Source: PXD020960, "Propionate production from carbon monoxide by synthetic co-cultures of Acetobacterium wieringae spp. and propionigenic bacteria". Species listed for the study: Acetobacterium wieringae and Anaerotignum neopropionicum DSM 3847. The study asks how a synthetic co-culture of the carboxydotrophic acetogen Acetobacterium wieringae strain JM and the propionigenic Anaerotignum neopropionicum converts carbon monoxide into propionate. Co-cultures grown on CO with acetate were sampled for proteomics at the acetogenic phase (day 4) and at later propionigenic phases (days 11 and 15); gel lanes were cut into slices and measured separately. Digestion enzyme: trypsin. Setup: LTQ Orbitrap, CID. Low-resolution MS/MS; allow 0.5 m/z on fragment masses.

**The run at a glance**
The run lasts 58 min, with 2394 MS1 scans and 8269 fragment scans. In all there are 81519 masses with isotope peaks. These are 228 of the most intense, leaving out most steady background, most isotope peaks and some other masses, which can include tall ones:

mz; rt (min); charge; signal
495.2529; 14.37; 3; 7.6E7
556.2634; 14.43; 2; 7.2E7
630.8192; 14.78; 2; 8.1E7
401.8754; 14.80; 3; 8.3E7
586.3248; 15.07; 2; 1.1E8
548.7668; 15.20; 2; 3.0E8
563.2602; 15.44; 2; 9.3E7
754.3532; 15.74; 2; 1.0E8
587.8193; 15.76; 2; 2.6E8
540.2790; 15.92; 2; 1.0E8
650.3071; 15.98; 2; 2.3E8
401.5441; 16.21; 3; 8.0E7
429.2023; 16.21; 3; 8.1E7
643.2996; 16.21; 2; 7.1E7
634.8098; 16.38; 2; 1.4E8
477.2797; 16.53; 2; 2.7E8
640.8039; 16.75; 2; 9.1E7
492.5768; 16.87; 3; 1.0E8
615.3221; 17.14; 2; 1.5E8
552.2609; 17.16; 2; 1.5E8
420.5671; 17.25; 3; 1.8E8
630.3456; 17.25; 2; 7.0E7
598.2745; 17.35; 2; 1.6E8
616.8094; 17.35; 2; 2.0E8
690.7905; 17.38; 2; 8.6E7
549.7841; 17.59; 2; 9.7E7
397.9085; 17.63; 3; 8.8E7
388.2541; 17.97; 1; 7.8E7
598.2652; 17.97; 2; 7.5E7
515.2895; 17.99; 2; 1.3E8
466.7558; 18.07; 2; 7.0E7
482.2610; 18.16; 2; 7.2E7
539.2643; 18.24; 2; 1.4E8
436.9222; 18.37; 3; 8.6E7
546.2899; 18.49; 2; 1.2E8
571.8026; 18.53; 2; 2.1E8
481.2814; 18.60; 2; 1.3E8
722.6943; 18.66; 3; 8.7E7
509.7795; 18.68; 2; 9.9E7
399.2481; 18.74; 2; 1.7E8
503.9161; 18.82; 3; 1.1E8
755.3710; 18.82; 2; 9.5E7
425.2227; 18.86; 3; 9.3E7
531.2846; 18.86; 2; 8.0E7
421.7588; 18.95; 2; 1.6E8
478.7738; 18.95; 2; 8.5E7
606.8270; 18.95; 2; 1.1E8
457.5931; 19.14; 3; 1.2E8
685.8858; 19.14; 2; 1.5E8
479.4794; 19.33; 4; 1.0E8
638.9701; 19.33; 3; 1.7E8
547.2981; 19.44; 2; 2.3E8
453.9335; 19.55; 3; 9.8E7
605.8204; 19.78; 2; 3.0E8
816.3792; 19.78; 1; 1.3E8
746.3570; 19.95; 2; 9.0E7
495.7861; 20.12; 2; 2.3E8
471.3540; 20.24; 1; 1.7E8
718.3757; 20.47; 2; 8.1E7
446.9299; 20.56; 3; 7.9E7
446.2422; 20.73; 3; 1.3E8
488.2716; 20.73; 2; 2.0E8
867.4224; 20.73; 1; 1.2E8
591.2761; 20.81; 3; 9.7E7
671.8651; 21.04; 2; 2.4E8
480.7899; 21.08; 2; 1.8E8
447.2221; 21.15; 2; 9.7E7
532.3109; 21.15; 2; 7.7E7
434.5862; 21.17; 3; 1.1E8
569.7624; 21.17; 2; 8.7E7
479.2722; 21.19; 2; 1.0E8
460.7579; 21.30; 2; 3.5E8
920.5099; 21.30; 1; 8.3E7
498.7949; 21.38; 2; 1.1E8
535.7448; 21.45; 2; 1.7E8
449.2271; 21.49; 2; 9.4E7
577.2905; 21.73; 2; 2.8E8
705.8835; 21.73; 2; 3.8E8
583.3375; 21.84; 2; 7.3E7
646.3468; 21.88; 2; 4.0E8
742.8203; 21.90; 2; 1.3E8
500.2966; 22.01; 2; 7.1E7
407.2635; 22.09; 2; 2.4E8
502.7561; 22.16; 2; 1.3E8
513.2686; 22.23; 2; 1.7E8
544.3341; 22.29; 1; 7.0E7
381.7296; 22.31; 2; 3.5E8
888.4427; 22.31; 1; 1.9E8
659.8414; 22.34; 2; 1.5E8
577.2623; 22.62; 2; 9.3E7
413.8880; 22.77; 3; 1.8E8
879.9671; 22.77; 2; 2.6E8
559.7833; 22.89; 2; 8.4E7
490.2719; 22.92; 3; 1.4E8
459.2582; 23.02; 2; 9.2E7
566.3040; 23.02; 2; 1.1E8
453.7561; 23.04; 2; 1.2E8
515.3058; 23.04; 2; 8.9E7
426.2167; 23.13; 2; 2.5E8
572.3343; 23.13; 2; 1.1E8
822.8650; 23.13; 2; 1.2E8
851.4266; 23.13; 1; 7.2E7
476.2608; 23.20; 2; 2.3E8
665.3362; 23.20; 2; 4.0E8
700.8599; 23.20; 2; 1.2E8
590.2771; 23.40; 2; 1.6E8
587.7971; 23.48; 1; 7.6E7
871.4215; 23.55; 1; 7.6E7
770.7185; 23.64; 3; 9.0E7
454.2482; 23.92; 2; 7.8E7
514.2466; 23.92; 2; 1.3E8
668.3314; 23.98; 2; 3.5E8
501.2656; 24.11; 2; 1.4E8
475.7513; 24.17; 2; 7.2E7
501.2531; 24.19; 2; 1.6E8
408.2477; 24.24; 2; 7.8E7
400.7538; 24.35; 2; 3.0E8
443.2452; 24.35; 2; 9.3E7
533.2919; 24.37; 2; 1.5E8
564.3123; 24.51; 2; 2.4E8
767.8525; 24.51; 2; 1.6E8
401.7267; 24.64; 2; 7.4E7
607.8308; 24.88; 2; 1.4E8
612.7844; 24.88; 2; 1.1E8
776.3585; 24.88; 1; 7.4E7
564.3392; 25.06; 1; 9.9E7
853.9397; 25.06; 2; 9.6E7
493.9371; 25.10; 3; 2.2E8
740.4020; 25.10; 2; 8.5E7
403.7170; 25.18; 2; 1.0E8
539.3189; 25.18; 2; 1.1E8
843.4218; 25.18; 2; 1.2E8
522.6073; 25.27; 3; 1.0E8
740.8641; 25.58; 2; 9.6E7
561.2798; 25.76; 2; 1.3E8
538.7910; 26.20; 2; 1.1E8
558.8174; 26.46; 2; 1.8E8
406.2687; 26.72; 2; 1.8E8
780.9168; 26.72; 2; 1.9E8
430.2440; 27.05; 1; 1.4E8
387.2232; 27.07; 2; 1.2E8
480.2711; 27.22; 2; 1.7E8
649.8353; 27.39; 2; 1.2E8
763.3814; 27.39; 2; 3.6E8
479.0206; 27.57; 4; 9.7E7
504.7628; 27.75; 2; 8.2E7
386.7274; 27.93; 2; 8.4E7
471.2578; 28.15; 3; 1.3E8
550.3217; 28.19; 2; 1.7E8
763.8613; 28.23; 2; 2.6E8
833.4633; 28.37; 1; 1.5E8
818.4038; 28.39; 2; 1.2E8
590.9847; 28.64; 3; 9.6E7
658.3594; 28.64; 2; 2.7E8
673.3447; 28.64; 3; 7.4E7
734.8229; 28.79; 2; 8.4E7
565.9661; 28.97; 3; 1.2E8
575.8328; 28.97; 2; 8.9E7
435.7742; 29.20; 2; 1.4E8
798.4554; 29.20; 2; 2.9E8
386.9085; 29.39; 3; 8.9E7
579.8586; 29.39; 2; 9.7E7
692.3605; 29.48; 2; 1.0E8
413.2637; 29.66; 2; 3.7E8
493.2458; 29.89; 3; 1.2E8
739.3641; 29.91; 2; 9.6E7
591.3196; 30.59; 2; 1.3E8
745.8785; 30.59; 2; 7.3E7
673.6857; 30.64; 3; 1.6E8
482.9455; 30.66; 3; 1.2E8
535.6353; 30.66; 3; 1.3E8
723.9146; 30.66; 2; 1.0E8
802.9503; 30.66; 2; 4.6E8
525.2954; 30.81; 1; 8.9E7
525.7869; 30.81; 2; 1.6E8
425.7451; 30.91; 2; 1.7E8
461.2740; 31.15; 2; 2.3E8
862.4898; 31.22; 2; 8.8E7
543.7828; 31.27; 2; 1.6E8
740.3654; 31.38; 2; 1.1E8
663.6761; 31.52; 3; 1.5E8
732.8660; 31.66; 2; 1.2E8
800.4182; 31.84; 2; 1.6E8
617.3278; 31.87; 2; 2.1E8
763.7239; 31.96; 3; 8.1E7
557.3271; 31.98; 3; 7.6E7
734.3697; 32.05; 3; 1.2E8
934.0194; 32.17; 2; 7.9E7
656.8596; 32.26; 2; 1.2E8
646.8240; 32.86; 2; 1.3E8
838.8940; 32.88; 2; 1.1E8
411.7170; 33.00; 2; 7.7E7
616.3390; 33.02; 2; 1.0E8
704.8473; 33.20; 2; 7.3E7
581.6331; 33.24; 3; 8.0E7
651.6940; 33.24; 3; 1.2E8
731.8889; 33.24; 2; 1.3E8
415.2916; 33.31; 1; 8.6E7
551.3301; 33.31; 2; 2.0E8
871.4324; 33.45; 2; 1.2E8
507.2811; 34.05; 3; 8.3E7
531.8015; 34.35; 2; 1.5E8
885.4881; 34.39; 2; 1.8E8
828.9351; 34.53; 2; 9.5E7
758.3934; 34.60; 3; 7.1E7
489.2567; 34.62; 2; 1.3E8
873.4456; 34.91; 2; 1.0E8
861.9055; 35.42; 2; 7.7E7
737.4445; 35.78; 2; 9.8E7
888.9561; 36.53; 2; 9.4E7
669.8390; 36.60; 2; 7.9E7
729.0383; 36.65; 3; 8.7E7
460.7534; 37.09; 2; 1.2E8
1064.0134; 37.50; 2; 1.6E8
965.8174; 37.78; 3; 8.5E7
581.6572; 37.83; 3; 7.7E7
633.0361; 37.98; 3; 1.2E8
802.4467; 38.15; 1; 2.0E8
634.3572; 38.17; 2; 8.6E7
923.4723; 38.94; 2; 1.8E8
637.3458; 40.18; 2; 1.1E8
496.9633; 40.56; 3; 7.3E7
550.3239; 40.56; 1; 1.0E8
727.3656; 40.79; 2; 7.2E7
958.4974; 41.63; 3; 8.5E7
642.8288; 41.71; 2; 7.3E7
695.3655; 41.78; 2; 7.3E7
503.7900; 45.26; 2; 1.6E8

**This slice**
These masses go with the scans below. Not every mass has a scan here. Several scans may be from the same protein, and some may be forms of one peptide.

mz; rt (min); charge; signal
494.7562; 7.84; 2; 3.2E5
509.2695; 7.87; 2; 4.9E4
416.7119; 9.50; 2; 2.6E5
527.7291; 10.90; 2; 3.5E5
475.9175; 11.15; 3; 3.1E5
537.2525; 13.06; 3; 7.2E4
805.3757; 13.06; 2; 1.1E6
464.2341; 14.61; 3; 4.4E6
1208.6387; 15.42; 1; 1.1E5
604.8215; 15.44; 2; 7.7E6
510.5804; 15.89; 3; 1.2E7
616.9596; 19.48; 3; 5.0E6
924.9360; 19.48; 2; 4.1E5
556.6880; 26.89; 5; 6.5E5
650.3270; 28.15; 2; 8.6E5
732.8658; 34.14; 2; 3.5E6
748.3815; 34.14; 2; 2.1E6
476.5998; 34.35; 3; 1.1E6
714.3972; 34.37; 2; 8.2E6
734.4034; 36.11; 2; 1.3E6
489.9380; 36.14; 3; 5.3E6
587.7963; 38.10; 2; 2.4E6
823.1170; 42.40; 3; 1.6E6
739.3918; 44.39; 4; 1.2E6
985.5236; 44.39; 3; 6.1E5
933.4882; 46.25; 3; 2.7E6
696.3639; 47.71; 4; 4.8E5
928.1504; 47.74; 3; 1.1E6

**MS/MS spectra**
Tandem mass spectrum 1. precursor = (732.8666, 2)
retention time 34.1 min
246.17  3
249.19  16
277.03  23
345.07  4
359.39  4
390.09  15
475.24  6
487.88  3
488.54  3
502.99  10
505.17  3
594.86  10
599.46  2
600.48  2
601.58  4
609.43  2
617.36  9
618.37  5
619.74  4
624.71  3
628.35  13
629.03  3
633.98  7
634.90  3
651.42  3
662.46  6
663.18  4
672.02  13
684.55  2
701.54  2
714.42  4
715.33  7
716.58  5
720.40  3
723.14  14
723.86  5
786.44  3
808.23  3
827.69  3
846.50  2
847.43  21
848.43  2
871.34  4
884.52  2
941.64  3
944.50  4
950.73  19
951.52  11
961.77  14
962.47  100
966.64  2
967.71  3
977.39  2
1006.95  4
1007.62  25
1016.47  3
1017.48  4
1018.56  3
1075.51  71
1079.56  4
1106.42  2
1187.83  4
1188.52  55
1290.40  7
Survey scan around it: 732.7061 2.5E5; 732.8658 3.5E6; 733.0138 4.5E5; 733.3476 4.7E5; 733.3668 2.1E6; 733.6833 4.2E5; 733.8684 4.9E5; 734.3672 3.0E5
Top candidate: YLLIDDDEELAR
Probability: 99%
Competing matches: none in contention
Source protein: Fructose-1,6-bisphosphatase class 3 (fbp, A0A1F2PKD9)
Annotation: y2 at 246.17 | y3 at 359.39 | y5 at 617.36 | y7 at 847.43 | y8 at 962.47 | y9 at 1075.51 | y10 at 1188.52 | y10²⁺ at 594.86 | y11²⁺ at 651.42 | b2 at 277.03 | b3 at 390.09 | b8 at 977.39 | b9 at 1106.42 | y6-H2O at 714.42 | y8-H2O at 944.50 | a2 at 249.19 | a4 at 475.24 | parent-H2O²⁺ at 723.86

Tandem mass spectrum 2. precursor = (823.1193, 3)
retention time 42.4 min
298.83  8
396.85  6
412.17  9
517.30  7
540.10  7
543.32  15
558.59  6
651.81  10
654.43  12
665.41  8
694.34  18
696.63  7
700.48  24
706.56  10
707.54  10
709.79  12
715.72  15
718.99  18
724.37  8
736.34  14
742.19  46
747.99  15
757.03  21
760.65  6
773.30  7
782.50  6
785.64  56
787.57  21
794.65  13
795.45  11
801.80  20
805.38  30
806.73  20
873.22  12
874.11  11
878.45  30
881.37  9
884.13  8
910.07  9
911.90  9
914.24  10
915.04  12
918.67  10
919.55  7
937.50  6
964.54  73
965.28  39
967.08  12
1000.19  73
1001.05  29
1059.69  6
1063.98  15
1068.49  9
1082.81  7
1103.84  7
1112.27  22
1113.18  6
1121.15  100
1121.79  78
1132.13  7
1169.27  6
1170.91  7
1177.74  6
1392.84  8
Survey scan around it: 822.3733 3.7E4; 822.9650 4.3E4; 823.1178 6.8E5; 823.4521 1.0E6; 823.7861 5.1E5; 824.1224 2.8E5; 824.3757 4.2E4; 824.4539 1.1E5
Top candidate: IINQATASVGLPKDWLQNLETR
Probability: 99%
Competing matches: none in contention
Source protein: Gamma-glutamyl phosphate reductase (proA, A0A5D0WNM2)
Annotation: y8 at 1059.69 | y10²⁺ at 651.81 | y11²⁺ at 700.48 | y12²⁺ at 757.03 | y15²⁺ at 878.45 | y16²⁺ at 914.24 | y17²⁺ at 964.54 | y18²⁺ at 1000.19 | y19²⁺ at 1063.98 | y19³⁺ at 709.79 | y20²⁺ at 1121.15 | y21²⁺ at 1177.74 | b5 at 540.10 | b11 at 1068.49 | b17²⁺ at 918.67 | y20-H2O²⁺ at 1112.27 | b7-H2O at 694.34 | b8-NH3 at 782.50 | b10-H2O at 937.50 | y20³⁺ or y12-H2O²⁺ at 747.99 | y13²⁺ or y21³⁺ at 785.64

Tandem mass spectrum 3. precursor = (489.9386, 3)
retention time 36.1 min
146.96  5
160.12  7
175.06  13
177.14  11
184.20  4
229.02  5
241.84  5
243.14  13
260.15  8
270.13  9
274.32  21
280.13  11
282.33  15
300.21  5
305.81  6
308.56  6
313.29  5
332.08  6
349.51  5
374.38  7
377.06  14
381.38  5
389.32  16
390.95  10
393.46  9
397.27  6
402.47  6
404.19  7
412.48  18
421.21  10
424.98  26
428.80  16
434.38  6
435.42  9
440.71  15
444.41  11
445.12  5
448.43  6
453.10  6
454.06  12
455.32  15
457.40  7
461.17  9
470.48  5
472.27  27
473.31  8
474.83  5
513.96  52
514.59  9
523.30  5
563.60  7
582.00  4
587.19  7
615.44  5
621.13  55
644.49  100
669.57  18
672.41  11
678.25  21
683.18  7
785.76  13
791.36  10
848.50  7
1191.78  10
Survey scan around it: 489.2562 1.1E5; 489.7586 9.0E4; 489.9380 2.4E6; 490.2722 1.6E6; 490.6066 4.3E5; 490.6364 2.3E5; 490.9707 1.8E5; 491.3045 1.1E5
Top candidate: INDVIQGIHSLMK
Probability: 99%
Competing matches: none in contention
Source protein: Gamma-glutamyl phosphate reductase (proA, A0A5D0WNM2)
Annotation: y1 at 146.96 | y5 at 615.44 | y7²⁺ at 393.46 | y8²⁺ at 457.40 | y9²⁺ at 513.96 | y10²⁺ at 563.60 | y11²⁺ at 621.13 | y12²⁺ at 678.25 | b6 at 683.18 | y2-H2O at 260.15 | y4-NH3 at 461.17 | y8-H2O²⁺ at 448.43

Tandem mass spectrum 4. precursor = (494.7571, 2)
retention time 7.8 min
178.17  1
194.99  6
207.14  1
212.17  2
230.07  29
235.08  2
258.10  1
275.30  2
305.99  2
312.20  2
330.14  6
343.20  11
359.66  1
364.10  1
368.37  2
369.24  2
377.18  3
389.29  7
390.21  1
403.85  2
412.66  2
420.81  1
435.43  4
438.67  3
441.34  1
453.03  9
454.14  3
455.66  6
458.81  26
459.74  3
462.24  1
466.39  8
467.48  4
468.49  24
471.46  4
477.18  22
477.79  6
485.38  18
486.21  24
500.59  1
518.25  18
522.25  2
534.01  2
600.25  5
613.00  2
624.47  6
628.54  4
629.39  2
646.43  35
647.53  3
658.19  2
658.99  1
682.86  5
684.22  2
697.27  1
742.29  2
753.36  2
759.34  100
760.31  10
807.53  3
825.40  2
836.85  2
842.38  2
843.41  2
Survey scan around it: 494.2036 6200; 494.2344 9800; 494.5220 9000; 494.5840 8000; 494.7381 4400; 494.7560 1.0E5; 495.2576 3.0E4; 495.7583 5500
Top candidate: TQLQENQK
Probability: 99%
Competing matches: none in contention
Source protein: Fructose-1,6-bisphosphatase class 3 (fbp, A0A1F2PKD9)
Annotation: y2 at 275.30 | y3 at 389.29 | y4 at 518.25 | y5 at 646.43 | y6 at 759.34 | b2 at 230.07 | b3 at 343.20 | b5 at 600.25 | b7 at 842.38 | b2-H2O at 212.17 | b7-NH3 at 825.40 | y3 13C at 390.21 | y5 13C at 647.53 | y6 13C at 760.31

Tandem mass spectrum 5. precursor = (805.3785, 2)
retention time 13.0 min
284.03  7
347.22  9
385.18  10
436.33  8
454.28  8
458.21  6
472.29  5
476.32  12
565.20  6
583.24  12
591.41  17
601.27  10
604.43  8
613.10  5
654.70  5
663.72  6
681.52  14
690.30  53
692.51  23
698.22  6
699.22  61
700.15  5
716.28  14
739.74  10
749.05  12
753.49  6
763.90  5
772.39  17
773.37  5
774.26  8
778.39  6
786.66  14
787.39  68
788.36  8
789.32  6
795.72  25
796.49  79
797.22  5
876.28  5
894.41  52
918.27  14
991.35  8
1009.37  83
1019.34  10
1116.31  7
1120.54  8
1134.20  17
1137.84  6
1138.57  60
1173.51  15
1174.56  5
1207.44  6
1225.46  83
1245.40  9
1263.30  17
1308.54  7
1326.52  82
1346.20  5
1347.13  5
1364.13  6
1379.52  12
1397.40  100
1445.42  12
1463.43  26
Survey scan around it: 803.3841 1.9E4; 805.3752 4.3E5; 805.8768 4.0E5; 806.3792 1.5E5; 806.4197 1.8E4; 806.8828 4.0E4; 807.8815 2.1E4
Top candidate: IVATSEDSDTDETVK
Probability: 99%
Competing matches: none in contention
Source protein: SLH domain-containing protein (CLNEO_25640, A0A136WC10, Anaerotignum neopropionicum)
Annotation: y3 at 347.22 | y4 at 476.32 | y5 at 591.41 | y6 at 692.51 | y8 at 894.41 | y9 at 1009.37 | y10 at 1138.57 | y11 at 1225.46 | y12 at 1326.52 | y12²⁺ at 663.72 | y13 at 1397.40 | y13²⁺ at 699.22 | y14²⁺ at 749.05 | b3 at 284.03 | b4 at 385.18 | b5 at 472.29 | b6 at 601.27 | b7 at 716.28 | b9 at 918.27 | b10 at 1019.34 | b11 at 1134.20 | b12 at 1263.30 | b14 at 1463.43 | y4-H2O at 458.21 | y8-H2O at 876.28 | y10-H2O at 1120.54 | y11-H2O at 1207.44 | y12-H2O at 1308.54 | y12-H2O²⁺ at 654.70 | y13-H2O at 1379.52 | y13-H2O²⁺ at 690.30 | y14-H2O²⁺ at 739.74 | b5-H2O at 454.28 | b6-H2O at 583.24 | b7-H2O at 698.22 | b11-H2O at 1116.31 | b12-H2O at 1245.40 | b14-H2O at 1445.42 | parent-H2O²⁺ at 796.49

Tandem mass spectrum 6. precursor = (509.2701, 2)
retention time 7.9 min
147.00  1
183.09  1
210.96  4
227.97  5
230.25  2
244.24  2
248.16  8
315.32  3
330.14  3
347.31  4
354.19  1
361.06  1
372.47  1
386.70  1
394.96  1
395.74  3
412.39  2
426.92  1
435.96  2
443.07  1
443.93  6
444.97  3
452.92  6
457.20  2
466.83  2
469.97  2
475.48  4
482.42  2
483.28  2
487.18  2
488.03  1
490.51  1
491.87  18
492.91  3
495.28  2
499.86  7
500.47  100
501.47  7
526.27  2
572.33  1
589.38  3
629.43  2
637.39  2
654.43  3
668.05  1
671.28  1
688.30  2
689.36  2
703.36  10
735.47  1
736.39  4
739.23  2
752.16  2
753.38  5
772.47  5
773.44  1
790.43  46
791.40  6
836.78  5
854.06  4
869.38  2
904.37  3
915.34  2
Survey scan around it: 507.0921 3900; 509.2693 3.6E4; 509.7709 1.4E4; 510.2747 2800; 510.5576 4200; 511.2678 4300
Top candidate: LNSNNQVTK
Probability: 99%
Competing matches: none in contention
Source protein: SLH domain-containing protein (CLNEO_25640, A0A136WC10, Anaerotignum neopropionicum)
Annotation: y2 at 248.16 | y3 at 347.31 | y4 at 475.48 | y5 at 589.38 | y6 at 703.36 | y7 at 790.43 | y7²⁺ at 395.74 | y8 at 904.37 | y8²⁺ at 452.92 | b2 at 227.97 | b3 at 315.32 | y3-NH3 at 330.14 | y4-H2O at 457.20 | y7-H2O at 772.47 | b6-NH3 at 654.43 | b7-NH3 at 753.38 | parent-H2O²⁺ at 500.47 | y7 13C at 791.40

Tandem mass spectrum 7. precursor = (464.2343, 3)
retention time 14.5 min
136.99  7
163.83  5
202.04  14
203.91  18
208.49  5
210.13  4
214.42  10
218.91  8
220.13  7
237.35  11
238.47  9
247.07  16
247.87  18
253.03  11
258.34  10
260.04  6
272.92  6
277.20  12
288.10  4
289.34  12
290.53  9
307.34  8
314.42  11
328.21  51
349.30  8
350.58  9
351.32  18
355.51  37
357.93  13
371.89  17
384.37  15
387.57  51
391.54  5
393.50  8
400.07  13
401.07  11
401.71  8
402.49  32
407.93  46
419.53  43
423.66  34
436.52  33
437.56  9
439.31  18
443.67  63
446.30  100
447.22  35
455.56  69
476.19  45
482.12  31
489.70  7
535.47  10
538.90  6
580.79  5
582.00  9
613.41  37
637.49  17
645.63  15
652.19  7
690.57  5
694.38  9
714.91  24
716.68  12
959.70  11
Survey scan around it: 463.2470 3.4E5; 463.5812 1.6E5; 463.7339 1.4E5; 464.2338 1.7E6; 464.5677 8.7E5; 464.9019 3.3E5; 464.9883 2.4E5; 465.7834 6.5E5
Top candidate: not identified

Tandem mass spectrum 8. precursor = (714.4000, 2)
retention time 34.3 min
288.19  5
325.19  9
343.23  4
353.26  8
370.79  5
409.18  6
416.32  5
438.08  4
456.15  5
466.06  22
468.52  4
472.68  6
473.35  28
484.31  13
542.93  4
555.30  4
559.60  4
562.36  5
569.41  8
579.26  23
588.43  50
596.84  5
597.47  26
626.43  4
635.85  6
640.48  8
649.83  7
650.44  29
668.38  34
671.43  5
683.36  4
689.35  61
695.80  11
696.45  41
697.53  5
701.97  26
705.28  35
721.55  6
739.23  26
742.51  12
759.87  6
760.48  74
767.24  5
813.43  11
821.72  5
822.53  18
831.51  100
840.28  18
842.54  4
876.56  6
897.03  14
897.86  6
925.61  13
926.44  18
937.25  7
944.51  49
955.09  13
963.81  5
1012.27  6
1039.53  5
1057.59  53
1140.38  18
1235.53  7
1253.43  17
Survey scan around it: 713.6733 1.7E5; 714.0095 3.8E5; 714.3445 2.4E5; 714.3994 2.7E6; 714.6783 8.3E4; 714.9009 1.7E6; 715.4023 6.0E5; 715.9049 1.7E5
Top candidate: EAGILLAATDGQLR
Probability: 99%
Competing matches: none in contention
Source protein: Gamma-glutamyl phosphate reductase (proA, A0A5D0WNM2)
Annotation: y2 at 288.19 | y3 at 416.32 | y4 at 473.35 | y5 at 588.43 | y6 at 689.35 | y7 at 760.48 | y8 at 831.51 | y9 at 944.51 | y10 at 1057.59 | y13²⁺ at 649.83 | b5 at 484.31 | b6 at 597.47 | b7 at 668.38 | b8 at 739.23 | b9 at 840.28 | b12 at 1140.38 | b13 at 1253.43 | y6-H2O at 671.43 | y7-H2O at 742.51 | y8-H2O at 813.43 | y9-H2O at 926.44 | y10-H2O at 1039.53 | b4-H2O at 353.26 | b6-H2O at 579.26 | b7-H2O at 650.44 | b8-H2O at 721.55 | b9-H2O at 822.53 | b13-H2O at 1235.53 | a4 at 343.23 | a6 at 569.41 | parent-H2O²⁺ at 705.28

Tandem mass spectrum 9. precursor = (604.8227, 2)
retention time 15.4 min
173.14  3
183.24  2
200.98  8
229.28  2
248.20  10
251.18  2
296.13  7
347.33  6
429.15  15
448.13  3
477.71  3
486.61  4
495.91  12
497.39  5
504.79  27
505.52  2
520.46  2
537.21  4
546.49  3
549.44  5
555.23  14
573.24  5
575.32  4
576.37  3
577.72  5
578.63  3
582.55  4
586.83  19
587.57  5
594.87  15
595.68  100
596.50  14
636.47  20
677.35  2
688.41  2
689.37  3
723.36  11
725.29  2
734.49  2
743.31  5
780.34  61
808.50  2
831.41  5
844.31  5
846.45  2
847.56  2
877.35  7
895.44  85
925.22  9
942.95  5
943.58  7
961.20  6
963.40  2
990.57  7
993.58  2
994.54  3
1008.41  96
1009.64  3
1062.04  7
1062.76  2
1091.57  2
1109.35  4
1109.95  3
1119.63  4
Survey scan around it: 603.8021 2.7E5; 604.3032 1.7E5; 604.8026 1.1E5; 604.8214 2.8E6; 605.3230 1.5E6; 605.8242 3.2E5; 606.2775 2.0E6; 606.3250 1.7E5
Top candidate: VTLDGSSTTVTK
Probability: 99%
Competing matches: none in contention
Source protein: SLH domain-containing protein (CLNEO_25640, A0A136WC10, Anaerotignum neopropionicum)
Annotation: y2 at 248.20 | y3 at 347.33 | y5 at 549.44 | y6 at 636.47 | y7 at 723.36 | y8 at 780.34 | y9 at 895.44 | y10 at 1008.41 | y10²⁺ at 504.79 | b2 at 200.98 | b4 at 429.15 | b6 at 573.24 | y9-H2O at 877.35 | y10-H2O at 990.57 | y10-H2O²⁺ at 495.91 | y11-H2O at 1091.57 | b3-H2O at 296.13 | b8-H2O at 743.31 | b9-H2O at 844.31 | a2 at 173.14 | b6-H2O or y11²⁺ at 555.23 | parent-H2O²⁺ at 595.68

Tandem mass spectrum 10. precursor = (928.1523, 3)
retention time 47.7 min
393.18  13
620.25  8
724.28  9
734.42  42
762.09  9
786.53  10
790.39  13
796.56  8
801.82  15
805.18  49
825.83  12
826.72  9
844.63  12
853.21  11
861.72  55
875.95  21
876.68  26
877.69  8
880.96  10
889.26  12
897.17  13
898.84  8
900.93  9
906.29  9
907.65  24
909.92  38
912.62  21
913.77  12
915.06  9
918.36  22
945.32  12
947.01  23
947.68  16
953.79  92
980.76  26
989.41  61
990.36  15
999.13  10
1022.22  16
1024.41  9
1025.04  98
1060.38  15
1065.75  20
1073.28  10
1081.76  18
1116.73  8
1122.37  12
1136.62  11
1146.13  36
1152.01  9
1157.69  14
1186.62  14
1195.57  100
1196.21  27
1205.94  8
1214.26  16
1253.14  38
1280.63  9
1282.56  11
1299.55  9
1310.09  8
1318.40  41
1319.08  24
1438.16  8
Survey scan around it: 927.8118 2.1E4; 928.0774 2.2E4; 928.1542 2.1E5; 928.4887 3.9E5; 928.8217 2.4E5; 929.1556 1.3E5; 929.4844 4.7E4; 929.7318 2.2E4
Top candidate: NAGLLAIANALEENKEALAAANQVDMK
Probability: 99%
Competing matches: none in contention
Source protein: Gamma-glutamyl phosphate reductase (proA, A0A5D0WNM2)
Annotation: y3 at 393.18 | y5 at 620.25 | y6 at 734.42 | y7 at 805.18 | y10 at 1060.38 | y16²⁺ at 880.96 | y20²⁺ at 1065.75 | y21²⁺ at 1122.37 | y22²⁺ at 1157.69 | y23²⁺ at 1214.26 | y25²⁺ at 1299.55 | b8 at 724.28 | b13 at 1280.63 | b15²⁺ at 762.09 | b17²⁺ at 861.72 | b18²⁺ at 918.36 | b19²⁺ at 953.79 | b20²⁺ at 989.41 | b21²⁺ at 1025.04 | b23²⁺ at 1146.13 | b24²⁺ at 1195.57 | b25²⁺ at 1253.14 | b26²⁺ at 1318.40 | y23-NH3²⁺ at 1205.94 | b24-H2O²⁺ at 1186.62

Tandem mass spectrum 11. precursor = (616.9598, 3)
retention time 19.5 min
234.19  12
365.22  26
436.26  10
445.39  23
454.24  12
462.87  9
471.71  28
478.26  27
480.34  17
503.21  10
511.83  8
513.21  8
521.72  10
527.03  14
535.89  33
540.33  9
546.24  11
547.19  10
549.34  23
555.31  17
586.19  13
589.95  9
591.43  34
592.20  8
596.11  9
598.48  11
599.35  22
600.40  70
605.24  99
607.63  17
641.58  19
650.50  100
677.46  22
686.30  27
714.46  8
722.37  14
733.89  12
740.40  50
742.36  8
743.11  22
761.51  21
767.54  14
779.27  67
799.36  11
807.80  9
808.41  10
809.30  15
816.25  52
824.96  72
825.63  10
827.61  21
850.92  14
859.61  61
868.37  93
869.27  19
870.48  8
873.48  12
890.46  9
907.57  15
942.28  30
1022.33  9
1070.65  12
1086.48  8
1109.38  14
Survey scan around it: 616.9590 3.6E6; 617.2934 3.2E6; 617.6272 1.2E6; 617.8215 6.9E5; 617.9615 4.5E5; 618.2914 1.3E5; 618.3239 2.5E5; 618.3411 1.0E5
Top candidate: ISDSHTVSDQETALMSK
Probability: 90%
Competing matches: ISDSHTVSDQETALM[+15.9949]AK (5%)
The fragments do not clearly separate these candidates.
Source protein: Fructose-1,6-bisphosphatase class 3 (fbp, A0A1F2PKD9)
Annotation under the best match: y2 at 234.19 | y3 at 365.22 | y4 at 478.26 | y5 at 549.34 | y6 at 650.50 | y7 at 779.27 | y8 at 907.57 | y8²⁺ at 454.24 | y9 at 1022.33 | y9²⁺ at 511.83 | y10 at 1109.38 | y10²⁺ at 555.31 | y11²⁺ at 605.24 | y14²⁺ at 767.54 | y15²⁺ at 824.96 | y16²⁺ at 868.37 | b5 at 540.33 | b7 at 740.40 | b8 at 827.61 | b9 at 942.28 | b9²⁺ at 471.71 | b10 at 1070.65 | b10²⁺ at 535.89 | b11²⁺ at 600.40 | b13²⁺ at 686.30 | b14²⁺ at 743.11 | b15²⁺ at 808.41 | y7-H2O at 761.51 | y16-H2O²⁺ at 859.61 | b7-H2O at 722.37 | b9-H2O²⁺ at 462.87 | b11-H2O²⁺ at 591.43 | b13-H2O²⁺ at 677.46

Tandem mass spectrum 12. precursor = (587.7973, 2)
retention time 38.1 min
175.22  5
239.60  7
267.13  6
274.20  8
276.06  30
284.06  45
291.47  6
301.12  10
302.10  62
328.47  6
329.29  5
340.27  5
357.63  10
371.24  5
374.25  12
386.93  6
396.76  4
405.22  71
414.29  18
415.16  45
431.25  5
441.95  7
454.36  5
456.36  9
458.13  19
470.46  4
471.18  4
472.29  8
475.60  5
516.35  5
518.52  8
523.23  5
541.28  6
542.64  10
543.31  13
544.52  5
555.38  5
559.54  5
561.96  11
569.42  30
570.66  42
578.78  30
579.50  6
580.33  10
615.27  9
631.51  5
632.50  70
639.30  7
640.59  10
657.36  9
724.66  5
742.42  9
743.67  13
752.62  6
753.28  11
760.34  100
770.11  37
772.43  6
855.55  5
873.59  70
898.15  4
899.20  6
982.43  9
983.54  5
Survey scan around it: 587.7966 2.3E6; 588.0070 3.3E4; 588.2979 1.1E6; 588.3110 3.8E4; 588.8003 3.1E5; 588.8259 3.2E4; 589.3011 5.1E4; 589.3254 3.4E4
Top candidate: DWLQNLETR
Probability: 99%
Competing matches: none in contention
Source protein: Gamma-glutamyl phosphate reductase (proA, A0A5D0WNM2)
Annotation: y1 at 175.22 | y2 at 276.06 | y3 at 405.22 | y5 at 632.50 | y6 at 760.34 | y7 at 873.59 | b2 at 302.10 | b3 at 415.16 | b4 at 543.31 | b5 at 657.36 | y5-NH3 at 615.27 | y7-H2O at 855.55 | b2-H2O at 284.06 | b5-H2O at 639.30 | b6-NH3 at 753.28 | b8-H2O at 982.43 | a2 at 274.20 | y6-H2O or a6 at 742.42 | parent-H2O²⁺ at 578.78

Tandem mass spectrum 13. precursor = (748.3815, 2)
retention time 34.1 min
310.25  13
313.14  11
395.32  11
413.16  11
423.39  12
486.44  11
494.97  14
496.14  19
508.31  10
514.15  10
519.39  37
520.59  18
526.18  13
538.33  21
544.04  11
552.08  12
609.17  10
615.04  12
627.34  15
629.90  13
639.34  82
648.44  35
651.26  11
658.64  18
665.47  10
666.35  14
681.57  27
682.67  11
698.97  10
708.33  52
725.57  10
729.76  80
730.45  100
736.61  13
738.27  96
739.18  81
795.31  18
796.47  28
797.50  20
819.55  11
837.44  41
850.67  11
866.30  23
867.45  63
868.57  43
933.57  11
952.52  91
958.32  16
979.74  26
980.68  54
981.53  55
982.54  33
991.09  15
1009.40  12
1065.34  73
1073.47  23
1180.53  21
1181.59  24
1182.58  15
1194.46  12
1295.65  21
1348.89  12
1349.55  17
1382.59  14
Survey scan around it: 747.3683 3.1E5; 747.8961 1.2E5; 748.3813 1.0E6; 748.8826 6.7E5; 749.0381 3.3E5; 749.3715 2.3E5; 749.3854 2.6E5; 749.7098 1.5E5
Top candidate: LSTELDEGLDLYK
Probability: 99%
Competing matches: none in contention
Source protein: Gamma-glutamyl phosphate reductase (proA, A0A5D0WNM2)
Annotation: y2 at 310.25 | y3 at 423.39 | y4 at 538.33 | y5 at 651.26 | y6 at 708.33 | y7 at 837.44 | y8 at 952.52 | y10 at 1194.46 | y11 at 1295.65 | y11²⁺ at 648.44 | y12 at 1382.59 | b10 at 1073.47 | b12 at 1349.55 | b4-H2O at 413.16

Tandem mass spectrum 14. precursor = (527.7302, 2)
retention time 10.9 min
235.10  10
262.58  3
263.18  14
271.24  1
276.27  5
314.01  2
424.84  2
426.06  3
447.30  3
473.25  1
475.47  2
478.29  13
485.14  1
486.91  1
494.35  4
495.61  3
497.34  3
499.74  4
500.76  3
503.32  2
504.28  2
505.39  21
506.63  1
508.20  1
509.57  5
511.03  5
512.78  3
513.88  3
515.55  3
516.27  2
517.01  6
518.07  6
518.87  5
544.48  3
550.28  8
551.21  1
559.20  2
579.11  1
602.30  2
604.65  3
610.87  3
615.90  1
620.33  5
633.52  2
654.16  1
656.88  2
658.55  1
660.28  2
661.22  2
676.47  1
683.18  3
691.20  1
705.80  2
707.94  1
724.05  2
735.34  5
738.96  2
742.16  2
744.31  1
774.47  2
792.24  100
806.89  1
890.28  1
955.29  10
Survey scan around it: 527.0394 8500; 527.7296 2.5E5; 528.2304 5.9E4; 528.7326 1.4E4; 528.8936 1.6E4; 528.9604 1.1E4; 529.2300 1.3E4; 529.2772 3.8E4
Top candidate: VYGDDPC[+57.0215]TK
Probability: 99%
Competing matches: none in contention
Source protein: Fructose-1,6-bisphosphatase class 3 (fbp, A0A1F2PKD9)
Annotation: y4 at 505.39 | y5 at 620.33 | y6 at 735.34 | y7 at 792.24 | y8 at 955.29 | y8²⁺ at 478.29 | b2 at 263.18 | b5 at 550.28 | a2 at 235.10 | b5 13C at 551.21

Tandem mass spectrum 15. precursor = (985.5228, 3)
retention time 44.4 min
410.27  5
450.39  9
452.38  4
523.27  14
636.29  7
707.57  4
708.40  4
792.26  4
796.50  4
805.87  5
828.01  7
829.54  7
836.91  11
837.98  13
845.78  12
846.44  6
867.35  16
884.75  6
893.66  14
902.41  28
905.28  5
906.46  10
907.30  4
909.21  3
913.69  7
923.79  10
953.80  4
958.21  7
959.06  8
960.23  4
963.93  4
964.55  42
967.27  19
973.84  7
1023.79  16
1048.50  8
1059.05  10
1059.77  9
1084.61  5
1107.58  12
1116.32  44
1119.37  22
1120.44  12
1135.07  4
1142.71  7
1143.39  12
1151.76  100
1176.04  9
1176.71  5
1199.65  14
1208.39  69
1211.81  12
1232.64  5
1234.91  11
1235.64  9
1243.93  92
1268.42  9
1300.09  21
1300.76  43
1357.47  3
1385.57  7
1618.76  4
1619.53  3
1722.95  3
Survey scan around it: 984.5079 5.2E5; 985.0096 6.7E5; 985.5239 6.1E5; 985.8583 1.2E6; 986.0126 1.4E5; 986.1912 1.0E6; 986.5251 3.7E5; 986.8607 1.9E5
Relative to scan 10, this peptide measures about 172.11 Da heavier. Shared peaks include scan 10's b19²⁺. Moved by the same mass, divided by the ion's charge: scan 10's y5 to 792.26 (y6 here), y6 to 906.46 (y7 here), y10 to 1232.64 (y11 here), y16²⁺ to 967.27 (y17²⁺ here), y21²⁺ to 1208.39 (y22²⁺ here).
Top candidate: NAGLLAIANALEENKEALAAANQVDM[+15.9949]KR
Probability: 99%
Competing matches: none in contention
Source protein: Gamma-glutamyl phosphate reductase (proA, A0A5D0WNM2)
Annotation: y3 at 450.39 | y6 at 792.26 | y7 at 906.46 | y9 at 1048.50 | y10 at 1119.37 | y11 at 1232.64 | y15²⁺ at 837.98 | y16²⁺ at 902.41 | y17²⁺ at 967.27 | y18²⁺ at 1023.79 | y19²⁺ at 1059.05 | y20²⁺ at 1116.32 | y22²⁺ at 1208.39 | y22³⁺ at 805.87 | y23²⁺ at 1243.93 | y24²⁺ at 1300.09 | y24³⁺ at 867.35 | y26³⁺ at 923.79 | b17 at 1722.95 | b19²⁺ at 953.80 | y16-H2O²⁺ at 893.66 | y21-H2O²⁺ at 1142.71 | b6-NH3 at 523.27 | b7-NH3 at 636.29 | y21²⁺ or b12 at 1151.76 | y7 13C at 907.30 | y10 13C at 1120.44

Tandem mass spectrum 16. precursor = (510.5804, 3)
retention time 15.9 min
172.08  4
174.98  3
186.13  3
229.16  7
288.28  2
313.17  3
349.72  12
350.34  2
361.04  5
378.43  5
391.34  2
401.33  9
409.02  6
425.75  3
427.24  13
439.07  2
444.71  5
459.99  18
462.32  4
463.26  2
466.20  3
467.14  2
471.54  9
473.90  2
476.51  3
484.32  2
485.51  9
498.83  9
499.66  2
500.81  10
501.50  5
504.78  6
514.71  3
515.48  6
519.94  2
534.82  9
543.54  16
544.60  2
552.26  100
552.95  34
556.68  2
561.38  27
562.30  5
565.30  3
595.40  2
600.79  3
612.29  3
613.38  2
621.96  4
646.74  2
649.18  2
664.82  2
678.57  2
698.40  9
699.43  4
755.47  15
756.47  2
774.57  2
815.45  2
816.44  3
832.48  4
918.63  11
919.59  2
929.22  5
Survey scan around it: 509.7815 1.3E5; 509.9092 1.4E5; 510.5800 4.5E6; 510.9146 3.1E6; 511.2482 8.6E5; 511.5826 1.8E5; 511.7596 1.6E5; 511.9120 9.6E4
Top candidate: not identified

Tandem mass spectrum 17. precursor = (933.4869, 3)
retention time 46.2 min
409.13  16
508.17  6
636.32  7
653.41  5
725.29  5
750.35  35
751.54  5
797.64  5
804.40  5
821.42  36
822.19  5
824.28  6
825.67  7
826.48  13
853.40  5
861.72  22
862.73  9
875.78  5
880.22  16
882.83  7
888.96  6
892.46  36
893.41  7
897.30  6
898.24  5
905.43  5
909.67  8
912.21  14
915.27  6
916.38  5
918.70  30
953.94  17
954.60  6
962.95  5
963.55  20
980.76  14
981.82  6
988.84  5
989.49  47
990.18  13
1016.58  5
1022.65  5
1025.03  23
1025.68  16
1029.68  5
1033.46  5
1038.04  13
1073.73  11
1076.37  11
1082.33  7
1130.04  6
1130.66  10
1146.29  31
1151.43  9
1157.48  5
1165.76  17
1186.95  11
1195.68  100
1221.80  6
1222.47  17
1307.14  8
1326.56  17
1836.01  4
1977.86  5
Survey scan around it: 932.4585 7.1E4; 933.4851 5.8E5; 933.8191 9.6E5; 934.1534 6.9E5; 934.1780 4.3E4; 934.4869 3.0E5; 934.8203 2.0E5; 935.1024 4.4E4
Compared with scan 10, the neutral mass is about 16.00 Da heavier. Shared peaks include scan 10's b17²⁺, b18²⁺, b19²⁺, b20²⁺, b21²⁺, b23²⁺ and b24²⁺. Shifted by that mass, divided by the ion's charge: scan 10's b26²⁺ to 1326.56, y3 to 409.13, y5 to 636.32, y6 to 750.35, y7 to 821.42.
Top candidate: NAGLLAIANALEENKEALAAANQVDM[+15.9949]K
Probability: 99%
Competing matches: none in contention
Source protein: Gamma-glutamyl phosphate reductase (proA, A0A5D0WNM2)
Annotation: y3 at 409.13 | y4 at 508.17 | y5 at 636.32 | y6 at 750.35 | y7 at 821.42 | y8 at 892.46 | y9 at 963.55 | y10 at 1076.37 | y15²⁺ at 824.28 | y16²⁺ at 888.96 | y19²⁺ at 1038.04 | y20²⁺ at 1073.73 | y21²⁺ at 1130.04 | y22²⁺ at 1165.76 | y23²⁺ at 1222.47 | y25²⁺ at 1307.14 | b7 at 653.41 | b11 at 1022.65 | b16²⁺ at 826.48 | b17²⁺ at 861.72 | b18 at 1836.01 | b18²⁺ at 918.70 | b19²⁺ at 953.94 | b20²⁺ at 989.49 | b21²⁺ at 1025.03 | b22²⁺ at 1082.33 | b23²⁺ at 1146.29 | b24²⁺ at 1195.68 | b26²⁺ at 1326.56 | y7-NH3 at 804.40 | y16-H2O²⁺ at 880.22 | b18-H2O²⁺ or b10 at 909.67 | b20-H2O²⁺ or y18²⁺ at 980.76 | b24-H2O²⁺ or b24-NH3²⁺ at 1186.95 | y6 13C at 751.54 | y8 13C at 893.41

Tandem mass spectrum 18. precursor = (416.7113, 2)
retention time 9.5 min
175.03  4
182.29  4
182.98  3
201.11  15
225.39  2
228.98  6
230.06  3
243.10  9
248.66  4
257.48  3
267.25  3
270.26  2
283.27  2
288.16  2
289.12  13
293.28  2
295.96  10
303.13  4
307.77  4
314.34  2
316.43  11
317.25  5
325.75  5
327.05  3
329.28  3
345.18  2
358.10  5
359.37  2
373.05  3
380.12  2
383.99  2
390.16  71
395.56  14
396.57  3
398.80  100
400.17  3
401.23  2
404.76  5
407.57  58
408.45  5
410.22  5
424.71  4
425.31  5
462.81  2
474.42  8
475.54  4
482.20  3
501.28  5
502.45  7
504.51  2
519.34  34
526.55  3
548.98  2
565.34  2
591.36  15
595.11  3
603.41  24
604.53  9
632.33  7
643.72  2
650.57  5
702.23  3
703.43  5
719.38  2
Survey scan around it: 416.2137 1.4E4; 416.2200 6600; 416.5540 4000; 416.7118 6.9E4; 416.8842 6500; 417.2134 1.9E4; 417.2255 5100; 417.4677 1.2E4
Top candidate: EALETNR
Probability: 99%
Competing matches: none in contention
Source protein: Gamma-glutamyl phosphate reductase (proA, A0A5D0WNM2)
Annotation: y1 at 175.03 | y2 at 289.12 | y3 at 390.16 | y4 at 519.34 | y5 at 632.33 | y6 at 703.43 | b2 at 201.11 | y4-H2O at 501.28 | b4-H2O at 425.31 | parent-H2O²⁺ at 407.57

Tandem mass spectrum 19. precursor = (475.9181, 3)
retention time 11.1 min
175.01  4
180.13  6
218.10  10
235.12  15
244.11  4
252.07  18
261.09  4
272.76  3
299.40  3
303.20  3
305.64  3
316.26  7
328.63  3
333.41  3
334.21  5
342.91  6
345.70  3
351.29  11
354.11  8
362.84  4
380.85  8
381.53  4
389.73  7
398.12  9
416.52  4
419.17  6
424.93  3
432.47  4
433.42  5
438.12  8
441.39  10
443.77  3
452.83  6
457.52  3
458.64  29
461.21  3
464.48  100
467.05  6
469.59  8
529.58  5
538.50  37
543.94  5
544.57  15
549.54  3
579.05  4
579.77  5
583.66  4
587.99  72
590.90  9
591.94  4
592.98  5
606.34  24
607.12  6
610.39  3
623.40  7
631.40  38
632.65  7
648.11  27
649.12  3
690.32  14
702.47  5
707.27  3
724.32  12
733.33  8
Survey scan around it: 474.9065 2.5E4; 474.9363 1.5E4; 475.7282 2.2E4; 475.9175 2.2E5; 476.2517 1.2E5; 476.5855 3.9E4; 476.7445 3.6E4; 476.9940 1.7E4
Top candidate: NHVMQNASGAIKR
Probability: 99%
Competing matches: none in contention
Source protein: Fructose-1,6-bisphosphatase class 3 (fbp, A0A1F2PKD9)
Annotation: y2 at 303.20 | y6 at 631.40 | y7 at 702.47 | y10²⁺ at 538.50 | y11²⁺ at 587.99 | y12³⁺ at 438.12 | b2 at 252.07 | b3 at 351.29 | b6 at 724.32 | b7²⁺ at 398.12 | b3-NH3 at 334.21 | b2-NH3 or y7³⁺ at 235.12

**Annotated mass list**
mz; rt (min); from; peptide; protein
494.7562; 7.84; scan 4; TQLQENQK; fbp
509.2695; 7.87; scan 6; LNSNNQVTK; SLH domain-containing protein (A0A136WC10)
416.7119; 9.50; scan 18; EALETNR; proA
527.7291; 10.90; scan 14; VYGDDPC[+57.0215]TK; fbp
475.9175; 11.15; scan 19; NHVMQNASGAIKR; fbp
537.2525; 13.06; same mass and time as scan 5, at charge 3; IVATSEDSDTDETVK; SLH domain-containing protein (A0A136WC10)
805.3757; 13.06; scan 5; IVATSEDSDTDETVK; SLH domain-containing protein (A0A136WC10)
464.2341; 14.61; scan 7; unassigned; -
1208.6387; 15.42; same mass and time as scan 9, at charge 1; VTLDGSSTTVTK; SLH domain-containing protein (A0A136WC10)
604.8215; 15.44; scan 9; VTLDGSSTTVTK; SLH domain-containing protein (A0A136WC10)
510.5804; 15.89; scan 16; unassigned; -
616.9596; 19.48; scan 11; ISDSHTVSDQETALMSK; fbp
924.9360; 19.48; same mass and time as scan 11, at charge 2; ISDSHTVSDQETALMSK; fbp
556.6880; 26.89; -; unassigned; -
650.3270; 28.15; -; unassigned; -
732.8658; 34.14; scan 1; YLLIDDDEELAR; fbp
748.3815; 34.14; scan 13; LSTELDEGLDLYK; proA
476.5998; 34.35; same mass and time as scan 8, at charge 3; EAGILLAATDGQLR; proA
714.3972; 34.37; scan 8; EAGILLAATDGQLR; proA
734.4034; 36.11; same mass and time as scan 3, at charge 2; INDVIQGIHSLMK; proA
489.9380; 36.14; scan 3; INDVIQGIHSLMK; proA
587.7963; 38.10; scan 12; DWLQNLETR; proA
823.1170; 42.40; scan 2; IINQATASVGLPKDWLQNLETR; proA
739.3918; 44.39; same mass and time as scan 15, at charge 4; NAGLLAIANALEENKEALAAANQVDM[+15.9949]KR; proA
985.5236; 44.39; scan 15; NAGLLAIANALEENKEALAAANQVDM[+15.9949]KR; proA
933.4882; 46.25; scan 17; NAGLLAIANALEENKEALAAANQVDM[+15.9949]K; proA
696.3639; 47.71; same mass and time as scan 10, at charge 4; NAGLLAIANALEENKEALAAANQVDMK; proA
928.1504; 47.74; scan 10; NAGLLAIANALEENKEALAAANQVDMK; proA

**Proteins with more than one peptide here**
- Scans 1, 4, 11, 14 and 19: 5 peptides of Fructose-1,6-bisphosphatase class 3 (fbp, A0A1F2PKD9). These scans cover residues 7-14, 61-73, 284-292, 297-313 and 517-528 of its 664 residues.
- Scans 2, 3, 8, 10, 12, 13, 15, 17 and 18: 8 peptides of Gamma-glutamyl phosphate reductase (proA, A0A5D0WNM2). These scans cover residues 12-53, 74-86, 96-108, 148-154 and 159-180 of its 431 residues.
- Scans 5, 6 and 9: 3 peptides of SLH domain-containing protein (CLNEO_25640, A0A136WC10, Anaerotignum neopropionicum). These scans cover residues 653-664, 694-708 and 770-778 of its 885 residues.